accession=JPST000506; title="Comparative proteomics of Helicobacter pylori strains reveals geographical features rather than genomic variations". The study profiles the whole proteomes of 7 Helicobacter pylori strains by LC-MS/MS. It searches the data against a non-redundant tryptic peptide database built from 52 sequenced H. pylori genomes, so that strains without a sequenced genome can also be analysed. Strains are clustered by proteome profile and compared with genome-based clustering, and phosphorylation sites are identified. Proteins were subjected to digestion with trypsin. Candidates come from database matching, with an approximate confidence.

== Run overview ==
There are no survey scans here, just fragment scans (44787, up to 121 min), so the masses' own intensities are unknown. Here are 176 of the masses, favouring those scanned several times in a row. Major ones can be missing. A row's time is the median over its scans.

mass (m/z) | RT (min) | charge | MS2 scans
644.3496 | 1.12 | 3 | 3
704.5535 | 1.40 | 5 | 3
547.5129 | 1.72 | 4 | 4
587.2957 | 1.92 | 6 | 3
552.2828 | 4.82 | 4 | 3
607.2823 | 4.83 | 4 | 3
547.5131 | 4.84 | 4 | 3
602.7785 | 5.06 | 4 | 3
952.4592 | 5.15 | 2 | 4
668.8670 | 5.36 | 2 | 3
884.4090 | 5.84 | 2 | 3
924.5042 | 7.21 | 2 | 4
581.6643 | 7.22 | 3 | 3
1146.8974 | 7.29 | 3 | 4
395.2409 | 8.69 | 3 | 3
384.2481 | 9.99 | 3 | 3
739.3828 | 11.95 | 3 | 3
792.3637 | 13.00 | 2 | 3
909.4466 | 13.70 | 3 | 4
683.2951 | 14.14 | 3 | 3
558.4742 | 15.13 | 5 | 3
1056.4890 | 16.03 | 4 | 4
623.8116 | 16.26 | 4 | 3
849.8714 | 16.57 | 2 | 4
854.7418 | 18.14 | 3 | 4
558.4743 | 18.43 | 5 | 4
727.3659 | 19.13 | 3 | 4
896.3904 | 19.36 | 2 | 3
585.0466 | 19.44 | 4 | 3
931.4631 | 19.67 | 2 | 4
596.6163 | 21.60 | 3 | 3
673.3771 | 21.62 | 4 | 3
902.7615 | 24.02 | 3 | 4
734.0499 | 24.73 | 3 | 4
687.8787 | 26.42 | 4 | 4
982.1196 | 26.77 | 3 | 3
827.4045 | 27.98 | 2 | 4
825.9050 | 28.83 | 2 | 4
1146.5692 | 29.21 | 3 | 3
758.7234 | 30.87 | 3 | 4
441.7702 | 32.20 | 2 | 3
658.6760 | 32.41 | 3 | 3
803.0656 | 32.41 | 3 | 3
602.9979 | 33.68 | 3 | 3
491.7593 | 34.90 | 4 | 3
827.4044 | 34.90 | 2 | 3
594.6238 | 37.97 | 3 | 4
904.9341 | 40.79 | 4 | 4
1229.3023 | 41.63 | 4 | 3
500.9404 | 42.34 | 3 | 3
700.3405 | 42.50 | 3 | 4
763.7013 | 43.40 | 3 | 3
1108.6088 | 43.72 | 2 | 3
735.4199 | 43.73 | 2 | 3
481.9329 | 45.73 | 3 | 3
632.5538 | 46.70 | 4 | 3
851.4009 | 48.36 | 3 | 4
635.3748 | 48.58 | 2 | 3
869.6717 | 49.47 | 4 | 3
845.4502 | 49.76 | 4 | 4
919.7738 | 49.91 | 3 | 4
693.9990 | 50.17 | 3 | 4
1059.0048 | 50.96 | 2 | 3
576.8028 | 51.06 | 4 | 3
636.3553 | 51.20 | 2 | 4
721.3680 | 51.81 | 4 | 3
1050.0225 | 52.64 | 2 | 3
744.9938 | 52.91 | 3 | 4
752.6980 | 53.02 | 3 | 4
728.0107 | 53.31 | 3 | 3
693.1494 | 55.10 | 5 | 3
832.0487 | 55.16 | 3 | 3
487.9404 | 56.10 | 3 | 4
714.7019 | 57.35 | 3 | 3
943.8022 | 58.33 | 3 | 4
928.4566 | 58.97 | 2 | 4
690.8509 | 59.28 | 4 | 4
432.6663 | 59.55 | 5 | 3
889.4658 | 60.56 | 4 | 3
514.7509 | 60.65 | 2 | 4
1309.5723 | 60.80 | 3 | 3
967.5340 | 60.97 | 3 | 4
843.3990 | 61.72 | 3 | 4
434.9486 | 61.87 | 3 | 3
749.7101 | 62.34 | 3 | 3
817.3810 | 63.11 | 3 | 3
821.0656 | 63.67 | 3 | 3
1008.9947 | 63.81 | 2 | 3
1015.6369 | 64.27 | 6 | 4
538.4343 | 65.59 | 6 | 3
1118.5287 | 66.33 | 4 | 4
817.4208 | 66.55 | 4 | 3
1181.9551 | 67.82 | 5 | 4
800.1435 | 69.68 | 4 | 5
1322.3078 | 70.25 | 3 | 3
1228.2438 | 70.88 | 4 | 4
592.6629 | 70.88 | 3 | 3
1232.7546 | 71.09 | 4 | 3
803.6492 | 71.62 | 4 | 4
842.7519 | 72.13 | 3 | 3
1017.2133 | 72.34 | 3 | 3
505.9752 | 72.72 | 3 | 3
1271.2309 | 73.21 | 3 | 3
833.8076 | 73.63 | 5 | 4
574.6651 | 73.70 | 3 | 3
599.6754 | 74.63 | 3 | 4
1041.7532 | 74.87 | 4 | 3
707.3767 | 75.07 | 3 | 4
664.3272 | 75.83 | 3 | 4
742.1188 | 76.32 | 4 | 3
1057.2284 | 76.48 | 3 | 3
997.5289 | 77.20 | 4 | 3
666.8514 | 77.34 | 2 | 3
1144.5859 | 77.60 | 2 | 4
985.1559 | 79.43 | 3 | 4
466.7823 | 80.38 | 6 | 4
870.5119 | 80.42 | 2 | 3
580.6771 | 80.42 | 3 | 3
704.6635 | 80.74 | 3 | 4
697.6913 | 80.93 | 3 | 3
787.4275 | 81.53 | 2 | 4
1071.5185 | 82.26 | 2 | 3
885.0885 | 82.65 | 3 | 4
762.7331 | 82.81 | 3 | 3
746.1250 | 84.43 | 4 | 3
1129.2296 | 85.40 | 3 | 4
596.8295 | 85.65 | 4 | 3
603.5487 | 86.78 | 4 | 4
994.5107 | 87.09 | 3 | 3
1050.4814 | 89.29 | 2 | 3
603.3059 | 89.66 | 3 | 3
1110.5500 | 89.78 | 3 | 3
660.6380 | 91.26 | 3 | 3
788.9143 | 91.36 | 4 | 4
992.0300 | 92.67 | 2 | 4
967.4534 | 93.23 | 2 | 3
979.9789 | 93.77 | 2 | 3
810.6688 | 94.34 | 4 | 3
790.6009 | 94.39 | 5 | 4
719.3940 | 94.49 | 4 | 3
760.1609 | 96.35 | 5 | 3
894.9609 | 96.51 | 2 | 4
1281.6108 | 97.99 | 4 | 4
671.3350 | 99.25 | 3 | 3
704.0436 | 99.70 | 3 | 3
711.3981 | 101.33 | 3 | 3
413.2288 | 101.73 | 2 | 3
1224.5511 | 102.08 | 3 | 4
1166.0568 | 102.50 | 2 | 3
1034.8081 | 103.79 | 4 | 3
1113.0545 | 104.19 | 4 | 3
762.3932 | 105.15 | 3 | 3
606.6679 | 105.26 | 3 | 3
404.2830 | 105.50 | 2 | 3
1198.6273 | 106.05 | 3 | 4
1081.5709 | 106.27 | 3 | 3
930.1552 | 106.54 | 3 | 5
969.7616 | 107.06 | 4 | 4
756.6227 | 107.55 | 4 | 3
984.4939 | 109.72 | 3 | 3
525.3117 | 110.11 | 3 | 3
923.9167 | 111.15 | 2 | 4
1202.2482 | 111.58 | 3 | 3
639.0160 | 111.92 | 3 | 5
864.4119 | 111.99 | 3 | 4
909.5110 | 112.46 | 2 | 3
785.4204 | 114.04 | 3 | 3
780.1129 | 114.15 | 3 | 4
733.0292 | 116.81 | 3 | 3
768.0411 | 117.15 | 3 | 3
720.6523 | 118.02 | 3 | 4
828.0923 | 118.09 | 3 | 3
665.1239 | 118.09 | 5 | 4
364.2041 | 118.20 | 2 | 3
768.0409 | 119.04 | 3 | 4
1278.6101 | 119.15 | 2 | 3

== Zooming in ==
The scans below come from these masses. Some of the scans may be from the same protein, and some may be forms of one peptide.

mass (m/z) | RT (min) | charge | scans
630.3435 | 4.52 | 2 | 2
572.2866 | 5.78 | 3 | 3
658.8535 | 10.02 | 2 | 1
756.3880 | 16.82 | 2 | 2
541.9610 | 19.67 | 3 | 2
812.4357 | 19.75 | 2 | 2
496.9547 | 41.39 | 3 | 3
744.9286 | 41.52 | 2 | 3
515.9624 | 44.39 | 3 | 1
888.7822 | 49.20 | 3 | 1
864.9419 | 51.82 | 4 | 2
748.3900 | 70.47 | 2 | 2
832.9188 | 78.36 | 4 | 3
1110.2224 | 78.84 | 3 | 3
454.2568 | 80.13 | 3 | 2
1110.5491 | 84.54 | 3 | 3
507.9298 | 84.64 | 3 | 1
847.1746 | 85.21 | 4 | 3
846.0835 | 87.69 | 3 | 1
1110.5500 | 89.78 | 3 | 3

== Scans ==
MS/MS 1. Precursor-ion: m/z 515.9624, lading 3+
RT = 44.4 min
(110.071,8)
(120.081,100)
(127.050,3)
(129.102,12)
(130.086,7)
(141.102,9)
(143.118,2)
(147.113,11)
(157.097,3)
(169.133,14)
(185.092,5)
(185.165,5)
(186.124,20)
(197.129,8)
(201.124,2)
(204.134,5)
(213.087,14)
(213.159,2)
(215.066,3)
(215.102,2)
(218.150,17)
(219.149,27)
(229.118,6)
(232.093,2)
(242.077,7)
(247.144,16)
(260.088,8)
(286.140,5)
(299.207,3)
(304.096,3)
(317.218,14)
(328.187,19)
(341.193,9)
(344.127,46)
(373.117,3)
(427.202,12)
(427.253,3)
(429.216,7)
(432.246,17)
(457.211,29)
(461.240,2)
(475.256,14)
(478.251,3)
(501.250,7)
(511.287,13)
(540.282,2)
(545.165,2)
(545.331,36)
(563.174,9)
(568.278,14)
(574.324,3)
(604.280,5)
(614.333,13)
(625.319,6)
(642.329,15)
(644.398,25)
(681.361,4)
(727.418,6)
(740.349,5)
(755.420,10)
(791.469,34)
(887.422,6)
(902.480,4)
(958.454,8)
Fragment annotation: 147.11 = y1 +K | 218.15 = y2 +A | 317.22 = y3 +V | 432.25 = y4 +D | 545.33 = y5 +I | 644.40 = y6 +V | 791.47 = y7 +F | 186.12 = b1 +[+57.0215]-K | 299.21 = b2 +I | 511.29 = b4 +PD | 642.33 = b5 +M | 755.42 = b6 +I | 902.48 = b7 +F | 129.10 = y1-H2O | 130.09 = y1-NH3 | 201.12 = y2-NH3 | 141.10 = b2-H2O(2+) | 247.14 = b4-H2O(2+) | 614.33 = a5 | 727.42 = a6 | 185.09 = int(PD-CO) | 185.17 = int(VI-CO) | 213.09 = int(PD) | 213.16 = int(VI) | 215.10 = int(DV) | 229.12 = int(ID) | 286.14 = int(DVA) | 328.19 = int(VID) | 344.13 = int(PDM) | 427.25 = int(VIDV) | 457.21 = int(IPDM) | 475.26 = int(FVID) | 604.28 = int(PDMIF) | 120.08 = immonium F
Proposed sequence: [+57.0215]-KIPDMIFVIDVAK
Certainty: 0.80
Alternative assignments: K[+57.0215]IPDMIFVIDVAK (prob. 0.10)

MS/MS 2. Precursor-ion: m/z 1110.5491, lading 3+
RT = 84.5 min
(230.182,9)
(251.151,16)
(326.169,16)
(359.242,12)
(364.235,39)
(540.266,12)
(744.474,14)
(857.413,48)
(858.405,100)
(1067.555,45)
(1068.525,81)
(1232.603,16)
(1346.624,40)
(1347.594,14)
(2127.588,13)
Fragment annotation: 359.24 = y3 +AIR | 858.41 = y8 | 1068.53 = y10 +PI | 1346.62 = y12 +DY | 251.15 = b2 +LH | 364.24 = b3 +I | 744.47 = b7 | 326.17 = int(PLD) | 540.27 = int(PDLVD)
Proposed sequence: LHIPIVAPLDTNC[+57.0215]DPDLVDYPIPGN[+0.9840]DDAIR
Certainty: 0.45

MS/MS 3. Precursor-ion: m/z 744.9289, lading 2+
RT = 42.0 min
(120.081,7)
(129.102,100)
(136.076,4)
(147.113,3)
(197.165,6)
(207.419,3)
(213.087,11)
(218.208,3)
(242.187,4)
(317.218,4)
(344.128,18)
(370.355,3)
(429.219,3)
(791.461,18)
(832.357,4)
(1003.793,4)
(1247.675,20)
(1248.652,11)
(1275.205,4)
Fragment annotation: 147.11 = y1 +K | 317.22 = y3 +VA | 791.46 = y7 | 1247.68 = y11 | 242.19 = b2 +KI | 129.10 = y1-H2O | 344.13 = int(PDM) | 120.08 = immonium F
Proposed sequence: KIPDMIFVIDVAK
Certainty: 0.90

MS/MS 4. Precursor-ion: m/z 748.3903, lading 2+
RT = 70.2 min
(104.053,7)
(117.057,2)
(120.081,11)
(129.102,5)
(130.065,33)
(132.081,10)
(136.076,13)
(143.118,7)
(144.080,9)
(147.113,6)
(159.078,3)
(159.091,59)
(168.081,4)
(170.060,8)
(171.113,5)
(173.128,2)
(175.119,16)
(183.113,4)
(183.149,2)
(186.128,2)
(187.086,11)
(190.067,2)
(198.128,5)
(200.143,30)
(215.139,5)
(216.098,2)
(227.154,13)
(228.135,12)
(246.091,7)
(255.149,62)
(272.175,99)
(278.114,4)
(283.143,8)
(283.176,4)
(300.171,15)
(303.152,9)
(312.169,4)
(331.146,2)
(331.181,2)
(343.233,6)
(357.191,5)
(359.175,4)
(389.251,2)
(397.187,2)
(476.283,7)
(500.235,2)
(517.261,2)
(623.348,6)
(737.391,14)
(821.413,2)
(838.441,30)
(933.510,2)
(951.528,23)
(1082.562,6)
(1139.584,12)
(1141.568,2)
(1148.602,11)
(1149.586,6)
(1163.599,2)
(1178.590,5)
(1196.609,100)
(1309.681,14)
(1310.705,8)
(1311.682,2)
Fragment annotation: 175.12 = y1 +R | 389.25 = y3 +TI | 476.28 = y4 +S | 623.35 = y5 +F | 737.39 = y6 +N | 838.44 = y7 +T | 951.53 = y8 +L | 1082.56 = y9 +M | 1139.58 = y10 +G | 1196.61 = y11 +G | 1309.68 = y12 +L | 300.17 = b2 +WL | 357.19 = b3 +G | 821.41 = y7-NH3 | 933.51 = y8-H2O | 1178.59 = y11-H2O | 272.18 = a2 | 143.12 = int(LG-CO) | 171.11 = int(LG) | 215.14 = int(LT) | 216.10 = int(TN) | 228.14 = int(LGG) | 246.09 = int(GGM) | 359.18 = int(LGGM) | 104.05 = immonium M | 120.08 = immonium F | 159.09 = immonium W | 1310.71 = y12 M+1
Proposed sequence: WLGGMLTNFSTIR
Certainty: 0.99

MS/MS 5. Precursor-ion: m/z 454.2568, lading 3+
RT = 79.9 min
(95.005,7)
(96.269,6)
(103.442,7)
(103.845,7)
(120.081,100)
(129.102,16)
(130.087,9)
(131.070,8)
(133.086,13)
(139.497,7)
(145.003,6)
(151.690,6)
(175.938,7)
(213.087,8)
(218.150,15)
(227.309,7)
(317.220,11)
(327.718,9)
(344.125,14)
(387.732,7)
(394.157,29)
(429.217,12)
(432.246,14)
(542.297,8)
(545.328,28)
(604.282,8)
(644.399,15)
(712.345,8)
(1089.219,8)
Fragment annotation: 218.15 = y2 +AK | 317.22 = y3 +V | 432.25 = y4 +D | 545.33 = y5 +I | 644.40 = y6 +V | 129.10 = y1-H2O | 130.09 = y1-NH3 | 213.09 = int(PD) | 344.13 = int(PDM) | 604.28 = int(PDMIF) | 120.08 = immonium F
Proposed sequence: IPDMIFVIDVAK
Certainty: 0.90

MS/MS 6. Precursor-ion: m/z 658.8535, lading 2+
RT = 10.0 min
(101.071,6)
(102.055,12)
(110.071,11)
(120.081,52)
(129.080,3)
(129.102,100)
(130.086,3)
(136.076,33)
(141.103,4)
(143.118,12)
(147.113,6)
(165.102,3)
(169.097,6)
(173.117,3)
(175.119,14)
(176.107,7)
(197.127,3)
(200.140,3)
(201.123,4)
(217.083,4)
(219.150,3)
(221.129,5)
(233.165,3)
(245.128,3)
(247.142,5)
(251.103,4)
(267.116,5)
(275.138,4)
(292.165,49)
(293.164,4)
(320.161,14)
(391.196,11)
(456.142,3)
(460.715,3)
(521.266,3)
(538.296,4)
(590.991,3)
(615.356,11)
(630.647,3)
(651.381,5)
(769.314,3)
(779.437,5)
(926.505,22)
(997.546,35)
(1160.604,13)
Fragment annotation: 175.12 = y1 +R | 538.30 = y4 +SYL | 651.38 = y5 +I | 926.51 = y7 +FQ | 997.55 = y8 +A | 1160.60 = y9 +Y | 320.16 = b2 +[+57.0215]-VY | 391.20 = b3 +A | 521.27 = y4-NH3 | 129.10 = a1 | 292.17 = a2 | 201.12 = int(IS) | 251.10 = int(SY) | 101.07 = immonium Q | 120.08 = immonium F | 136.08 = immonium Y | 293.16 = a2 M+1
Proposed sequence: [+57.0215]-VYAFQISYLR
Certainty: 0.85

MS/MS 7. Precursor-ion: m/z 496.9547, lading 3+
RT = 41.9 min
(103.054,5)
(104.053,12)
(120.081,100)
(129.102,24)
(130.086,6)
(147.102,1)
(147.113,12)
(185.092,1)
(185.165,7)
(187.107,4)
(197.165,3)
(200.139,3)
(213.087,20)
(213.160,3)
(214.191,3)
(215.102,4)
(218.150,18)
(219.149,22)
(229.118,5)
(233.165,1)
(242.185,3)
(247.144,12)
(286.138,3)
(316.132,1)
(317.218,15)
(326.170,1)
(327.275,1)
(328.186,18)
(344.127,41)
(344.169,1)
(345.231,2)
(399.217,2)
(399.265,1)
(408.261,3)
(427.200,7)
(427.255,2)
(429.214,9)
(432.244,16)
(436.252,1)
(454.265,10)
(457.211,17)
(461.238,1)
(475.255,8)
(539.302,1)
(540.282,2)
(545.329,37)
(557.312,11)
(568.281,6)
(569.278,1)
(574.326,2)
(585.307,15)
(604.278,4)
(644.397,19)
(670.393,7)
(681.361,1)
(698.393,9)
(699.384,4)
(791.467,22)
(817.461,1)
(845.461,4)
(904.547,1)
Same neutral mass as scan 3, at another charge and at about the same time. Recurring here: scan 3's b2, y1, y3 and y7.
Fragment annotation: 147.11 = y1 +K | 218.15 = y2 +A | 317.22 = y3 +V | 432.24 = y4 +D | 545.33 = y5 +I | 644.40 = y6 +V | 791.47 = y7 +F | 904.55 = y8 +I | 242.19 = b2 +KI | 454.27 = b4 +PD | 585.31 = b5 +M | 698.39 = b6 +I | 845.46 = b7 +F | 129.10 = y1-H2O | 130.09 = y1-NH3 | 200.14 = y2-H2O | 436.25 = b4-H2O | 568.28 = b5-NH3 | 681.36 = b6-NH3 | 214.19 = a2 | 557.31 = a5 | 670.39 = a6 | 817.46 = a7 | 185.09 = int(PD-CO) | 185.17 = int(VI-CO) | 187.11 = int(DV-CO) | 213.09 = int(PD) | 213.16 = int(VI) | 215.10 = int(DV) | 219.15 = int(FV-CO) | 229.12 = int(ID) | 247.14 = int(FV) | 286.14 = int(DVA) | 326.17 = int(IPD) | 328.19 = int(VID) | 344.13 = int(PDM) | 399.22 = int(IDVA) | 427.26 = int(VIDV) | 457.21 = int(IPDM) | 475.26 = int(FVID) | 604.28 = int(PDMIF) | 104.05 = immonium M | 120.08 = immonium F | 569.28 = b5-NH3 M+1 | 699.38 = b6 M+1
Proposed sequence: KIPDMIFVIDVAK
Certainty: 0.99

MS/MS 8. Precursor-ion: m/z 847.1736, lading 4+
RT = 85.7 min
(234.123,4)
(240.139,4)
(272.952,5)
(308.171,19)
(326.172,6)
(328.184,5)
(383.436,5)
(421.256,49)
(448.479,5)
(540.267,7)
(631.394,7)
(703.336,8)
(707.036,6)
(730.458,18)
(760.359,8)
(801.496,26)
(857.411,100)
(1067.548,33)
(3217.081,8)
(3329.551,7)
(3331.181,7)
Fragment annotation: 703.34 = y6 | 760.36 = y7 +G | 857.41 = y8 +P | 1067.55 = y10 +PI | 308.17 = b2 +[+57.0215]-LH | 421.26 = b3 +I | 631.39 = b5 +PI | 730.46 = b6 +V | 801.50 = b7 +A | 326.17 = int(PLD) | 328.18 = int(DLV) | 540.27 = int(PDLVD)
Proposed sequence: [+57.0215]-LHIPIVAPLDTNC[+57.0215]DPDLVDYPIPGNDDAIR
Certainty: 0.35

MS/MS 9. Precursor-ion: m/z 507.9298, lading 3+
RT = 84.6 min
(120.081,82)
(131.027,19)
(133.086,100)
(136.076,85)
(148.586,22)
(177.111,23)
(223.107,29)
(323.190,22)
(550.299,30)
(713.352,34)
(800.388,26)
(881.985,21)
Fragment annotation: 550.30 = y4 | 713.35 = y5 +Y | 800.39 = y6 +S | 120.08 = immonium F | 136.08 = immonium Y
Proposed sequence: VYAFQISYLRDF
Certainty: 0.90

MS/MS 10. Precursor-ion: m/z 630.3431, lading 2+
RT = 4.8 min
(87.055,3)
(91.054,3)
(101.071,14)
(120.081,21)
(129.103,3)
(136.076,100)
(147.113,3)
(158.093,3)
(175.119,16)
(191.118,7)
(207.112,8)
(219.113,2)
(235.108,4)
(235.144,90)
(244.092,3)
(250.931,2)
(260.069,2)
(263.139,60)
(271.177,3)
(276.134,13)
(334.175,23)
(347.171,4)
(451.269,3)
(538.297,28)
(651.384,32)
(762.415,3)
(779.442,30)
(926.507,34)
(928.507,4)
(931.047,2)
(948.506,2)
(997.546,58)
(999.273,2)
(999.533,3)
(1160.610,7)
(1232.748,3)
Against scan 6, the neutral mass is about 57.02 Da lighter. The peaks in common include that scan's y1, y4, y5, y7, y8 and y9. Shifted by that mass: that scan's b2 to 263.14, b3 to 334.18.
Fragment annotation: 175.12 = y1 +R | 451.27 = y3 +YL | 538.30 = y4 +S | 651.38 = y5 +I | 779.44 = y6 +Q | 926.51 = y7 +F | 997.55 = y8 +A | 1160.61 = y9 +Y | 263.14 = b2 +VY | 334.18 = b3 +A | 158.09 = y1-NH3 | 271.18 = y2-NH3 | 762.42 = y6-NH3 | 235.14 = a2 | 191.12 = int(AF-CO) | 207.11 = int(YA-CO) | 219.11 = int(AF) | 235.11 = int(YA) | 276.13 = int(FQ) | 347.17 = int(AFQ) | 101.07 = immonium Q | 120.08 = immonium F | 136.08 = immonium Y
Proposed sequence: VYAFQISYLR
Certainty: 0.99

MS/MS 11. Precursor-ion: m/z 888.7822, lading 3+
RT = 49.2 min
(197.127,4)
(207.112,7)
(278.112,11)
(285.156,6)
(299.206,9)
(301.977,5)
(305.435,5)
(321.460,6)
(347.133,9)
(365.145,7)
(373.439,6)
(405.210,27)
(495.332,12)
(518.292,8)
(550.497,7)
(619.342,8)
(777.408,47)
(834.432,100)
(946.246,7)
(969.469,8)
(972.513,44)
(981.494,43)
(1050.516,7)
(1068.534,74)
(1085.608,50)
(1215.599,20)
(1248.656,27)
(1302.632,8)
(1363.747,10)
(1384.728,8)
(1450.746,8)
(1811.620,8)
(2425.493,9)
Fragment annotation: 405.21 = y3 +TER | 518.29 = y4 +L | 619.34 = y5 +T | 777.41 = y7 +GT | 834.43 = y8 +G | 981.49 = y9 +F | 1068.53 = y10 +S | 1215.60 = y11 +F | 1302.63 = y12 +S | 299.21 = b3 +KGI | 495.33 = b5 +PV | 972.51 = b10 | 1085.61 = b11 +I | 1248.66 = b12 +Y | 1050.52 = y10-H2O | 197.13 = int(PV) | 278.11 = int(YN) | 347.13 = int(YNS-H2O) | 365.15 = int(YNS)
Proposed sequence: KGIPVGESGFIYNSFSFGGTTLTER
Certainty: 0.99

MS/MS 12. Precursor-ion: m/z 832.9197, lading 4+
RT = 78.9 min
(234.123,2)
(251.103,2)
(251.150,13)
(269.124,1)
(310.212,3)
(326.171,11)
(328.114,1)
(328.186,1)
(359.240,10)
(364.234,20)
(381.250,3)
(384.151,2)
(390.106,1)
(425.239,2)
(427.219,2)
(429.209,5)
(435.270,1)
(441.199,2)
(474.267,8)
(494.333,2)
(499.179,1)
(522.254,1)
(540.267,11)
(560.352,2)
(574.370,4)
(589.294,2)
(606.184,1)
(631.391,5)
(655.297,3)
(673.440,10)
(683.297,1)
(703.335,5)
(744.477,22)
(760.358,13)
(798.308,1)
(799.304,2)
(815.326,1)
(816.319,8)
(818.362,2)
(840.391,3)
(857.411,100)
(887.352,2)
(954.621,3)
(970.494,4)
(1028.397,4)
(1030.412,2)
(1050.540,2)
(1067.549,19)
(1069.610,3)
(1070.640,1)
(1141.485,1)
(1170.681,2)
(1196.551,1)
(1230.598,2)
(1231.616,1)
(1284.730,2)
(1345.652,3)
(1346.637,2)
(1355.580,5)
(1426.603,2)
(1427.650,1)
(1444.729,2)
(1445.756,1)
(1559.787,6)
Fragment annotation: 359.24 = y3 +AIR | 474.27 = y4 +D | 589.29 = y5 +D | 703.34 = y6 +N | 760.36 = y7 +G | 857.41 = y8 +P | 429.21 = y8(2+) | 970.49 = y9 +I | 1067.55 = y10 +P | 251.15 = b2 +LH | 364.23 = b3 +I | 574.37 = b5 +PI | 673.44 = b6 +V | 744.48 = b7 +A | 954.62 = b9 +PL | 1170.68 = b11 +DT | 1284.73 = b12 +N | 1559.79 = b14 +C[+57.0215]D | 840.39 = y8-NH3 | 269.12 = int(PGN) | 310.21 = int(PIV) | 326.17 = int(PLD) | 328.11 = int(DPD) | 328.19 = int(DLV) | 381.25 = int(PIVA) | 384.15 = int(PGND) | 390.11 = int(NC[+57.0215]D) | 425.24 = int(PDLV) | 427.22 = int(PLDT) | 441.20 = int(DPDL) | 499.18 = int(PGNDD) | 540.27 = int(PDLVD)
Proposed sequence: LHIPIVAPLDTNC[+57.0215]DPDLVDYPIPGNDDAIR
Certainty: 0.99

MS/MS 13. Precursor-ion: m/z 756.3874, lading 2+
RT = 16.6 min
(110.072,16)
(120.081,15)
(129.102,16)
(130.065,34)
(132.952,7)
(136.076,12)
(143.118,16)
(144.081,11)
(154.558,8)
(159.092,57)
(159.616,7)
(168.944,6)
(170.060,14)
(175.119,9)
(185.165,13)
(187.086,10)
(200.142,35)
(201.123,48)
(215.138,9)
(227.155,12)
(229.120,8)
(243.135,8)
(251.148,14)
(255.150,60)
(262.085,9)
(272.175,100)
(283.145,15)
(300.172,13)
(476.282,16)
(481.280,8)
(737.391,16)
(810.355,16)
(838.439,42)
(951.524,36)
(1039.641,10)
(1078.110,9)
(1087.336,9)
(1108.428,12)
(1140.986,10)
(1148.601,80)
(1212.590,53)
Against scan 4, this peptide measures about 15.99 Da heavier. Recurring here: that scan's b2, y1, y4, y6, y7 and y8. Moved by the same mass: scan 4's y11 to 1212.59.
Fragment annotation: 175.12 = y1 +R | 476.28 = y4 +STI | 737.39 = y6 +NF | 838.44 = y7 +T | 951.52 = y8 +L | 1212.59 = y11 +GGM[+15.9949] | 300.17 = b2 +WL | 1148.60 = y11-CH4SO | 272.18 = a2 | 262.09 = int(GGM[+15.9949]) | 120.08 = immonium F | 159.09 = immonium W
Proposed sequence: WLGGM[+15.9949]LTNFSTIR
Certainty: 0.99

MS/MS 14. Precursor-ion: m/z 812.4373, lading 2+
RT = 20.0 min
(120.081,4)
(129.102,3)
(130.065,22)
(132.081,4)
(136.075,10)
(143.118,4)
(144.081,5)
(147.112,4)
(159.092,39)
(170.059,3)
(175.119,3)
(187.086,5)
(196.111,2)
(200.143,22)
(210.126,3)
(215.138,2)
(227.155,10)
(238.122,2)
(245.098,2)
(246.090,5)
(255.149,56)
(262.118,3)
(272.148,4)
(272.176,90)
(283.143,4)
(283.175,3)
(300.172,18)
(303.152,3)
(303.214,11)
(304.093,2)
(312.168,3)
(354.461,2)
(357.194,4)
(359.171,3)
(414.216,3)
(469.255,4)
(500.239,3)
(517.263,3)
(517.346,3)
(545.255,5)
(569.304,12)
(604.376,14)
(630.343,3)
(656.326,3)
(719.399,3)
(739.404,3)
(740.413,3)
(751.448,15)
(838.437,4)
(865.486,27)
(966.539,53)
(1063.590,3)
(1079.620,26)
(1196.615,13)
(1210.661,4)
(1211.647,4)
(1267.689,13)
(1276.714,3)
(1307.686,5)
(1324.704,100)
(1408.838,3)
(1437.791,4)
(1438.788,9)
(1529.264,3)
Relative to scan 4, the neutral mass is about 128.09 Da heavier. Shared peaks include scan 4's b2 and b3. Moved by the same mass: scan 4's y1 to 303.21 (y2 here), y3 to 517.35 (y4 here), y4 to 604.38 (y5 here), y5 to 751.45 (y6 here), y6 to 865.49 (y7 here).
Fragment annotation: 147.11 = y1 +K | 303.21 = y2 +R | 517.35 = y4 +TI | 604.38 = y5 +S | 751.45 = y6 +F | 865.49 = y7 +N | 966.54 = y8 +T | 1079.62 = y9 +L | 1210.66 = y10 +M | 1267.69 = y11 +G | 1324.70 = y12 +G | 1437.79 = y13 +L | 719.40 = y13(2+) | 300.17 = b2 +WL | 357.19 = b3 +G | 414.22 = b4 +G | 545.26 = b5 +M | 129.10 = y1-H2O | 1307.69 = y12-NH3 | 272.18 = a2 | 517.26 = a5 | 215.14 = int(LT) | 246.09 = int(GGM) | 262.12 = int(NF) | 359.17 = int(LGGM) | 120.08 = immonium F | 159.09 = immonium W | 1211.65 = y10 M+1
Proposed sequence: WLGGMLTNFSTIRK
Certainty: 0.99

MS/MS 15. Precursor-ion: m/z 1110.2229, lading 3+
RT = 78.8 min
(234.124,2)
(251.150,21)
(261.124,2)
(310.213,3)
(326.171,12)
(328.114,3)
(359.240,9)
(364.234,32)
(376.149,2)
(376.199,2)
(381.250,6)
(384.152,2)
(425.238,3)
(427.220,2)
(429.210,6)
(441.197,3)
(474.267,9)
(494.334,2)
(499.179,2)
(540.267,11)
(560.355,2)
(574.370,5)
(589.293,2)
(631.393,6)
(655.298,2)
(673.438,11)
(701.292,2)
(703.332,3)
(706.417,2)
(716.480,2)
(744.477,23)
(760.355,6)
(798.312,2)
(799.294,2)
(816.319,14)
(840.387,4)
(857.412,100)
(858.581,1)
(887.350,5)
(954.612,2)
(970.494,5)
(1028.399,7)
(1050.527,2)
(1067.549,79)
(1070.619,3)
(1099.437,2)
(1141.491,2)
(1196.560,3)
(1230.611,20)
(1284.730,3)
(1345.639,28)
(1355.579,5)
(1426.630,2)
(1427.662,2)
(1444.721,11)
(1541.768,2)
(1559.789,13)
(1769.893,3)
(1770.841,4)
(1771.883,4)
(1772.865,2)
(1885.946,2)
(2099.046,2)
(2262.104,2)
The same neutral mass as scan 12, at another charge and at about the same time. Recurring here: scan 12's y4, y5, y6, y7, y8, y8(2+), y9 and y10.
Fragment annotation: 359.24 = y3 +AIR | 474.27 = y4 +D | 589.29 = y5 +D | 703.33 = y6 +N | 760.36 = y7 +G | 857.41 = y8 +P | 429.21 = y8(2+) | 970.49 = y9 +I | 1067.55 = y10 +P | 1230.61 = y11 +Y | 1345.64 = y12 +D | 251.15 = b2 +LH | 364.23 = b3 +I | 574.37 = b5 +PI | 673.44 = b6 +V | 744.48 = b7 +A | 954.61 = b9 +PL | 1284.73 = b12 +DTN | 1559.79 = b14 +C[+57.0215]D | 1771.88 = b16 +PD | 2099.05 = b19 +LVD | 2262.10 = b20 +Y | 840.39 = y8-NH3 | 1050.53 = y10-NH3 | 1541.77 = b14-H2O | 716.48 = a7 | 261.12 = int(YP) | 310.21 = int(PIV) | 326.17 = int(PLD) | 328.11 = int(DPD) | 376.15 = int(DYP) | 381.25 = int(PIVA) | 384.15 = int(PGND) | 425.24 = int(PDLV) | 427.22 = int(PLDT) | 441.20 = int(DPDL) | 499.18 = int(PGNDD) | 540.27 = int(PDLVD) | 701.29 = int(PLDTNC[+57.0215]) | 1772.87 = b16 M+1
Proposed sequence: LHIPIVAPLDTNC[+57.0215]DPDLVDYPIPGNDDAIR
Certainty: 0.99

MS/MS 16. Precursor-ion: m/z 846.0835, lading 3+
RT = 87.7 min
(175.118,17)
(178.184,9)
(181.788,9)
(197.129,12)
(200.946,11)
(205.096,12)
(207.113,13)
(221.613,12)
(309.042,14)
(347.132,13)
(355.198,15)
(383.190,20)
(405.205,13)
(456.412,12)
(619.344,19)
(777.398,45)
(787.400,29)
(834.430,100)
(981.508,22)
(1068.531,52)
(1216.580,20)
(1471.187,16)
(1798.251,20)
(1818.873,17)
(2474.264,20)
Against scan 11, this peptide measures about 128.10 Da lighter. The peaks in common include scan 11's y3, y5, y7, y8, y9 and y10.
Fragment annotation: 175.12 = y1 +R | 405.21 = y3 +TE | 619.34 = y5 +TL | 777.40 = y7 +GT | 834.43 = y8 +G | 981.51 = y9 +F | 1068.53 = y10 +S | 1216.58 = b12-H2O | 197.13 = int(PV) | 205.10 = int(GF) | 383.19 = int(PVGE)
Proposed sequence: GIPVGESGFIYNSFSFGGTTLTER
Certainty: 0.90

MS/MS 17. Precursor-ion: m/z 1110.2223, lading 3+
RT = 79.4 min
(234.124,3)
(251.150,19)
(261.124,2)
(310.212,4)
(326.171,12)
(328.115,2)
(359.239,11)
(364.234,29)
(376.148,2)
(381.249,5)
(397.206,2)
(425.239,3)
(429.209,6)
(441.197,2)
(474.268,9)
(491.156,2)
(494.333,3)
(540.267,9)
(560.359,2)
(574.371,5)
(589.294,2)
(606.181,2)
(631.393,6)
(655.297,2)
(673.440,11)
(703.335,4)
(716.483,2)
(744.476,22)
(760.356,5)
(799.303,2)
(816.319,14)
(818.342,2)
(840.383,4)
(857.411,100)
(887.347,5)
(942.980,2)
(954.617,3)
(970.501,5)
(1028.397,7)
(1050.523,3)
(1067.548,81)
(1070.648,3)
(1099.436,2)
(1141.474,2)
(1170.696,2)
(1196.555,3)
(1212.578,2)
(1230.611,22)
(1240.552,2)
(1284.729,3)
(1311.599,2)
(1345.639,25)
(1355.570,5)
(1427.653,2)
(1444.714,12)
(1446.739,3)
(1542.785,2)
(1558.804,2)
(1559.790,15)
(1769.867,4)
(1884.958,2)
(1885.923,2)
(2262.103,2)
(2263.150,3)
Same precursor as scan 15. The peaks in common include scan 15's y6, y7, y8, y8(2+), y9, y10, y11 and y12.
Fragment annotation: 359.24 = y3 +AIR | 474.27 = y4 +D | 589.29 = y5 +D | 703.34 = y6 +N | 760.36 = y7 +G | 857.41 = y8 +P | 429.21 = y8(2+) | 970.50 = y9 +I | 1067.55 = y10 +P | 1230.61 = y11 +Y | 1345.64 = y12 +D | 1769.87 = y16 | 251.15 = b2 +LH | 364.23 = b3 +I | 574.37 = b5 +PI | 673.44 = b6 +V | 744.48 = b7 +A | 954.62 = b9 +PL | 1170.70 = b11 +DT | 1284.73 = b12 +N | 1559.79 = b14 +C[+57.0215]D | 1884.96 = b17 +PDL | 942.98 = b17(2+) | 2262.10 = b20 +VDY | 840.38 = y8-NH3 | 1050.52 = y10-NH3 | 716.48 = a7 | 261.12 = int(YP) | 310.21 = int(PIV) | 326.17 = int(PLD) | 328.12 = int(DPD) | 376.15 = int(DYP) | 381.25 = int(PIVA) | 397.21 = int(APLD) | 425.24 = int(PDLV) | 441.20 = int(DPDL) | 491.16 = int(DTNC[+57.0215]) | 540.27 = int(PDLVD)
Proposed sequence: LHIPIVAPLDTNC[+57.0215]DPDLVDYPIPGNDDAIR
Certainty: 0.99

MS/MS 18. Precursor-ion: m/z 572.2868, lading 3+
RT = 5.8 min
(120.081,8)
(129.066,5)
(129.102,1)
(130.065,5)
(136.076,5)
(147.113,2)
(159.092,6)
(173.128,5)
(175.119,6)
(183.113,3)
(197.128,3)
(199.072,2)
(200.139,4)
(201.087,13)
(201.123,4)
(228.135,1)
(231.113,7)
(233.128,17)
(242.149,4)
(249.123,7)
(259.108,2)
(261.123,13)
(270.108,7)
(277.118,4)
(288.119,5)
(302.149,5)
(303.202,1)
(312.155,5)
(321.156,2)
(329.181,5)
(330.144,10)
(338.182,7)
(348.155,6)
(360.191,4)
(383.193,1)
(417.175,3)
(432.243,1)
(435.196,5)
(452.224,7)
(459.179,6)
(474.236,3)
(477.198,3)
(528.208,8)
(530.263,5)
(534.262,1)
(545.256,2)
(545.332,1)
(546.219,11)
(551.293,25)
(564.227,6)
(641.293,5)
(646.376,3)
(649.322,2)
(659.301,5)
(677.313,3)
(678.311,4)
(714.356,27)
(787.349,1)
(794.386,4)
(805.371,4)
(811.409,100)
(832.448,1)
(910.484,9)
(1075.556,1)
Fragment annotation: 175.12 = y1 +R | 338.18 = y2 +Y | 452.22 = y3 +N | 551.29 = y4 +V | 714.36 = y5 +Y | 811.41 = y6 +P | 910.48 = y7 +V | 277.12 = b2 +EF | 348.16 = b3 +A | 477.20 = b4 +E | 564.23 = b5 +S | 677.31 = b6 +I | 805.37 = b7 +Q | 321.16 = y2-NH3 | 435.20 = y3-NH3 | 534.26 = y4-NH3 | 794.39 = y6-NH3 | 259.11 = b2-H2O | 330.14 = b3-H2O | 546.22 = b5-H2O | 659.30 = b6-H2O | 249.12 = a2 | 649.32 = a6 | 173.13 = int(SI-CO) | 183.11 = int(SI-H2O) | 197.13 = int(VP) | 200.14 = int(QV-CO) | 201.09 = int(AE) | 201.12 = int(SI) | 228.14 = int(QV) | 233.13 = int(PY-CO) | 242.15 = int(IQ) | 261.12 = int(PY) | 270.11 = int(AES-H2O) | 288.12 = int(AES) | 329.18 = int(SIQ) | 360.19 = int(VPY) | 474.24 = int(PYVN) | 120.08 = immonium F | 136.08 = immonium Y
Proposed sequence: EFAESIQVPYVNYR
Certainty: 0.99

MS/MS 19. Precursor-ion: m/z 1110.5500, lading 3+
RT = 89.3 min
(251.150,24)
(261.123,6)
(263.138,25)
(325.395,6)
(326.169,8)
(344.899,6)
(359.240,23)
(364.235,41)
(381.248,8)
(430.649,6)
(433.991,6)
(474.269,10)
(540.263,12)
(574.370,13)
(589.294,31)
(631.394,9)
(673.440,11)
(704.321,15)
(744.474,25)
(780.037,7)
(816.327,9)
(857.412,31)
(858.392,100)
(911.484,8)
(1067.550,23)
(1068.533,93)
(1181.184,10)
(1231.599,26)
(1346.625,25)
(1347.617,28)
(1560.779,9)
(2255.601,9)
Relative to scan 12, this peptide measures about 0.98 Da heavier. The peaks in common include that scan's b2, b3, b5, b6, b7, y3, y4 and y5. Shifted by that mass: that scan's y6 to 704.32, y8 to 858.39, y10 to 1068.53.
Fragment annotation: 359.24 = y3 +AIR | 474.27 = y4 +D | 589.29 = y5 +D | 704.32 = y6 +N[+0.9840] | 858.39 = y8 +PG | 1068.53 = y10 +PI | 1231.60 = y11 +Y | 1346.63 = y12 +D | 251.15 = b2 +LH | 364.24 = b3 +I | 574.37 = b5 +PI | 673.44 = b6 +V | 744.47 = b7 +A | 261.12 = int(YP) | 326.17 = int(PLD) | 381.25 = int(PIVA) | 540.26 = int(PDLVD) | 1347.62 = y12 M+1
Proposed sequence: LHIPIVAPLDTNC[+57.0215]DPDLVDYPIPGN[+0.9840]DDAIR
Certainty: 0.90

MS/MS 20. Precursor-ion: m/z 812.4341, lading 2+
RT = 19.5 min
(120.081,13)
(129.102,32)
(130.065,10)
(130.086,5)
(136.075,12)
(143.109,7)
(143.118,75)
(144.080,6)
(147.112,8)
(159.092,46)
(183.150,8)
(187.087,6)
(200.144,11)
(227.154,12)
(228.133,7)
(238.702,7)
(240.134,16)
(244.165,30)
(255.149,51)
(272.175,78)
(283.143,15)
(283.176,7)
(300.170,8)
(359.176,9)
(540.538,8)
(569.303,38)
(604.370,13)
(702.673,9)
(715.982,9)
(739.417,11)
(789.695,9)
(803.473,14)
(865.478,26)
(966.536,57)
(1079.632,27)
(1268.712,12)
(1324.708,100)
Same precursor as scan 14. Recurring here: scan 14's b2, y1, y5, y7, y8, y9 and y12.
Fragment annotation: 147.11 = y1 +K | 604.37 = y5 | 865.48 = y7 +NF | 966.54 = y8 +T | 1079.63 = y9 +L | 1324.71 = y12 +GGM | 300.17 = b2 +WL | 129.10 = y1-H2O | 130.09 = y1-NH3 | 272.18 = a2 | 228.13 = int(LGG) | 359.18 = int(LGGM) | 120.08 = immonium F | 159.09 = immonium W
Proposed sequence: WLGGMLTNFSTIRK
Certainty: 0.90

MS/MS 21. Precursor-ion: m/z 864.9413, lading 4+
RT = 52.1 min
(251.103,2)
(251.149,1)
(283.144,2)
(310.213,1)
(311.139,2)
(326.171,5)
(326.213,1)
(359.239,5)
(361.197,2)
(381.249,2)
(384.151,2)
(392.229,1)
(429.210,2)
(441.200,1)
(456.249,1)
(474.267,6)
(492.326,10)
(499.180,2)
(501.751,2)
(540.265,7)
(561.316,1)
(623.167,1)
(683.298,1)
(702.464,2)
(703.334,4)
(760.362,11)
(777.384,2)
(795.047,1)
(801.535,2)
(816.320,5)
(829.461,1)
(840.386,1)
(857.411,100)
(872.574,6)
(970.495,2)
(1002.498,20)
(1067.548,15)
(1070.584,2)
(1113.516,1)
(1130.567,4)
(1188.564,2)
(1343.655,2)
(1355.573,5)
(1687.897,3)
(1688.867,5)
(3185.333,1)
Against scan 12, this peptide measures about 128.09 Da heavier. The peaks in common include that scan's y3, y4, y6, y7, y8, y8(2+), y9 and y10. Shifted by that mass: that scan's b3 to 492.33 (b4 here), b5 to 702.46 (b6 here), b6 to 801.54 (b7 here), b7 to 872.57 (b8 here), b14 to 1687.90 (b15 here).
Fragment annotation: 359.24 = y3 +AIR | 474.27 = y4 +D | 703.33 = y6 +ND | 760.36 = y7 +G | 857.41 = y8 +P | 429.21 = y8(2+) | 970.50 = y9 +I | 1067.55 = y10 +P | 492.33 = b4 | 702.46 = b6 +PI | 801.54 = b7 +V | 872.57 = b8 +A | 1687.90 = b15 | 456.25 = y4-H2O | 840.39 = y8-NH3 | 251.15 = int(LH) | 310.21 = int(PIV) | 326.17 = int(PLD) | 381.25 = int(PIVA) | 384.15 = int(PGND) | 441.20 = int(DPDL) | 499.18 = int(PGNDD) | 540.27 = int(PDLVD)
Proposed sequence: KLHIPIVAPLDTNC[+57.0215]DPDLVDYPIPGNDDAIR
Certainty: 0.90

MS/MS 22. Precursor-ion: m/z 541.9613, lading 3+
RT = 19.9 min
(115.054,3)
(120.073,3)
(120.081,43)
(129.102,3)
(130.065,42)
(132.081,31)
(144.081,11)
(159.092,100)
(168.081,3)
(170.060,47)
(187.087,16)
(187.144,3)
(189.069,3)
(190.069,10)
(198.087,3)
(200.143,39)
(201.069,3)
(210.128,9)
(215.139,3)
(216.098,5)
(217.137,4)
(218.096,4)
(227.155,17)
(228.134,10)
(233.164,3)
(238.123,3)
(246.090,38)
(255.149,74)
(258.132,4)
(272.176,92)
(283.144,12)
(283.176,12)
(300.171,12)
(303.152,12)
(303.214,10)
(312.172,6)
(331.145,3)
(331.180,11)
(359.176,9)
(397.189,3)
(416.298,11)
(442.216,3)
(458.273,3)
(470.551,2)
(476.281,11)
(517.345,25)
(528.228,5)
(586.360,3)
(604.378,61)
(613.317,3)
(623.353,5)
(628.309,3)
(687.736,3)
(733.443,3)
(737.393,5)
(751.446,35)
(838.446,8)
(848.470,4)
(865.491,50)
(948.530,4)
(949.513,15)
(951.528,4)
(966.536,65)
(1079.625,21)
Same neutral mass as scan 14, in a different charge state and at about the same time. Shared peaks include scan 14's b2, y2, y4, y5, y6, y7, y8 and y9.
Fragment annotation: 303.21 = y2 +RK | 416.30 = y3 +I | 517.35 = y4 +T | 604.38 = y5 +S | 751.45 = y6 +F | 865.49 = y7 +N | 966.54 = y8 +T | 1079.63 = y9 +L | 300.17 = b2 +WL | 129.10 = y1-H2O | 733.44 = y6-H2O | 848.47 = y7-NH3 | 948.53 = y8-H2O | 949.51 = y8-NH3 | 272.18 = a2 | 187.14 = int(LT-CO) | 189.07 = int(GM) | 198.09 = int(TN-H2O) | 215.14 = int(LT) | 216.10 = int(TN) | 228.13 = int(LGG) | 246.09 = int(GGM) | 359.18 = int(LGGM) | 458.27 = int(STIR) | 120.08 = immonium F | 159.09 = immonium W
Proposed sequence: WLGGMLTNFSTIRK
Certainty: 0.99

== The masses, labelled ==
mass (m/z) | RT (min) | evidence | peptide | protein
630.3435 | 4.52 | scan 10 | VYAFQISYLR | Outer membrane protein (A0A7K1NZJ8)
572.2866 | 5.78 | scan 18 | EFAESIQVPYVNYR | rpsB
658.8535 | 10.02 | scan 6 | [+57.0215]-VYAFQISYLR | Outer membrane protein (A0A7K1NZJ8)
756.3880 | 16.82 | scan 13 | WLGGM[+15.9949]LTNFSTIR | rpsB
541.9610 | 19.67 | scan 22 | WLGGMLTNFSTIRK | rpsB
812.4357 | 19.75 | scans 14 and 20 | WLGGMLTNFSTIRK | rpsB
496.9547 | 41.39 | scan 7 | KIPDMIFVIDVAK | rpsB
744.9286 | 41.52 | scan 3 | KIPDMIFVIDVAK | rpsB
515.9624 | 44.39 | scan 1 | [+57.0215]-KIPDMIFVIDVAK (site uncertain) | rpsB
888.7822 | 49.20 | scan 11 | KGIPVGESGFIYNSFSFGGTTLTER | Outer membrane protein (A0A7K1NZJ8)
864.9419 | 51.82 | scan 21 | KLHIPIVAPLDTNC[+57.0215]DPDLVDYPIPGNDDAIR | rpsB
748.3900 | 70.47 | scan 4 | WLGGMLTNFSTIR | rpsB
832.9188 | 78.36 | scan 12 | LHIPIVAPLDTNC[+57.0215]DPDLVDYPIPGNDDAIR | rpsB
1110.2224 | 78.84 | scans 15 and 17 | LHIPIVAPLDTNC[+57.0215]DPDLVDYPIPGNDDAIR | rpsB
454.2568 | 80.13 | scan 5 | IPDMIFVIDVAK | rpsB
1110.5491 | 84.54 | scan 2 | LHIPIVAPLDTNC[+57.0215]DPDLVDYPIPGN[+0.9840]DDAIR (only a guess) | rpsB, if the peptide is right
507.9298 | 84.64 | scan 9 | VYAFQISYLRDF | Outer membrane protein (A0A7K1NZJ8)
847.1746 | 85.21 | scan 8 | [+57.0215]-LHIPIVAPLDTNC[+57.0215]DPDLVDYPIPGNDDAIR (only a guess) | rpsB, if the peptide is right
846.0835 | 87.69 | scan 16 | GIPVGESGFIYNSFSFGGTTLTER | Outer membrane protein (A0A7K1NZJ8)
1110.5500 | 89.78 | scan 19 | LHIPIVAPLDTNC[+57.0215]DPDLVDYPIPGN[+0.9840]DDAIR | rpsB

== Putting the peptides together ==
- Scans 1, 3, 4, 5, 7, 12, 13, 14, 15, 17, 18, 19, 20, 21 and 22: 7 peptides of Small ribosomal subunit protein uS2 (rpsB, P56009). These scans cover residues 80-107, 154-166 and 176-206 of its 264 residues. Scans 2 and 8 may belong here too.
- Scans 6, 9, 10, 11 and 16: 4 peptides of Outer membrane protein (F7218_03110, A0A7K1NZJ8). These scans cover residues 94-118 and 237-248 of its 248 residues.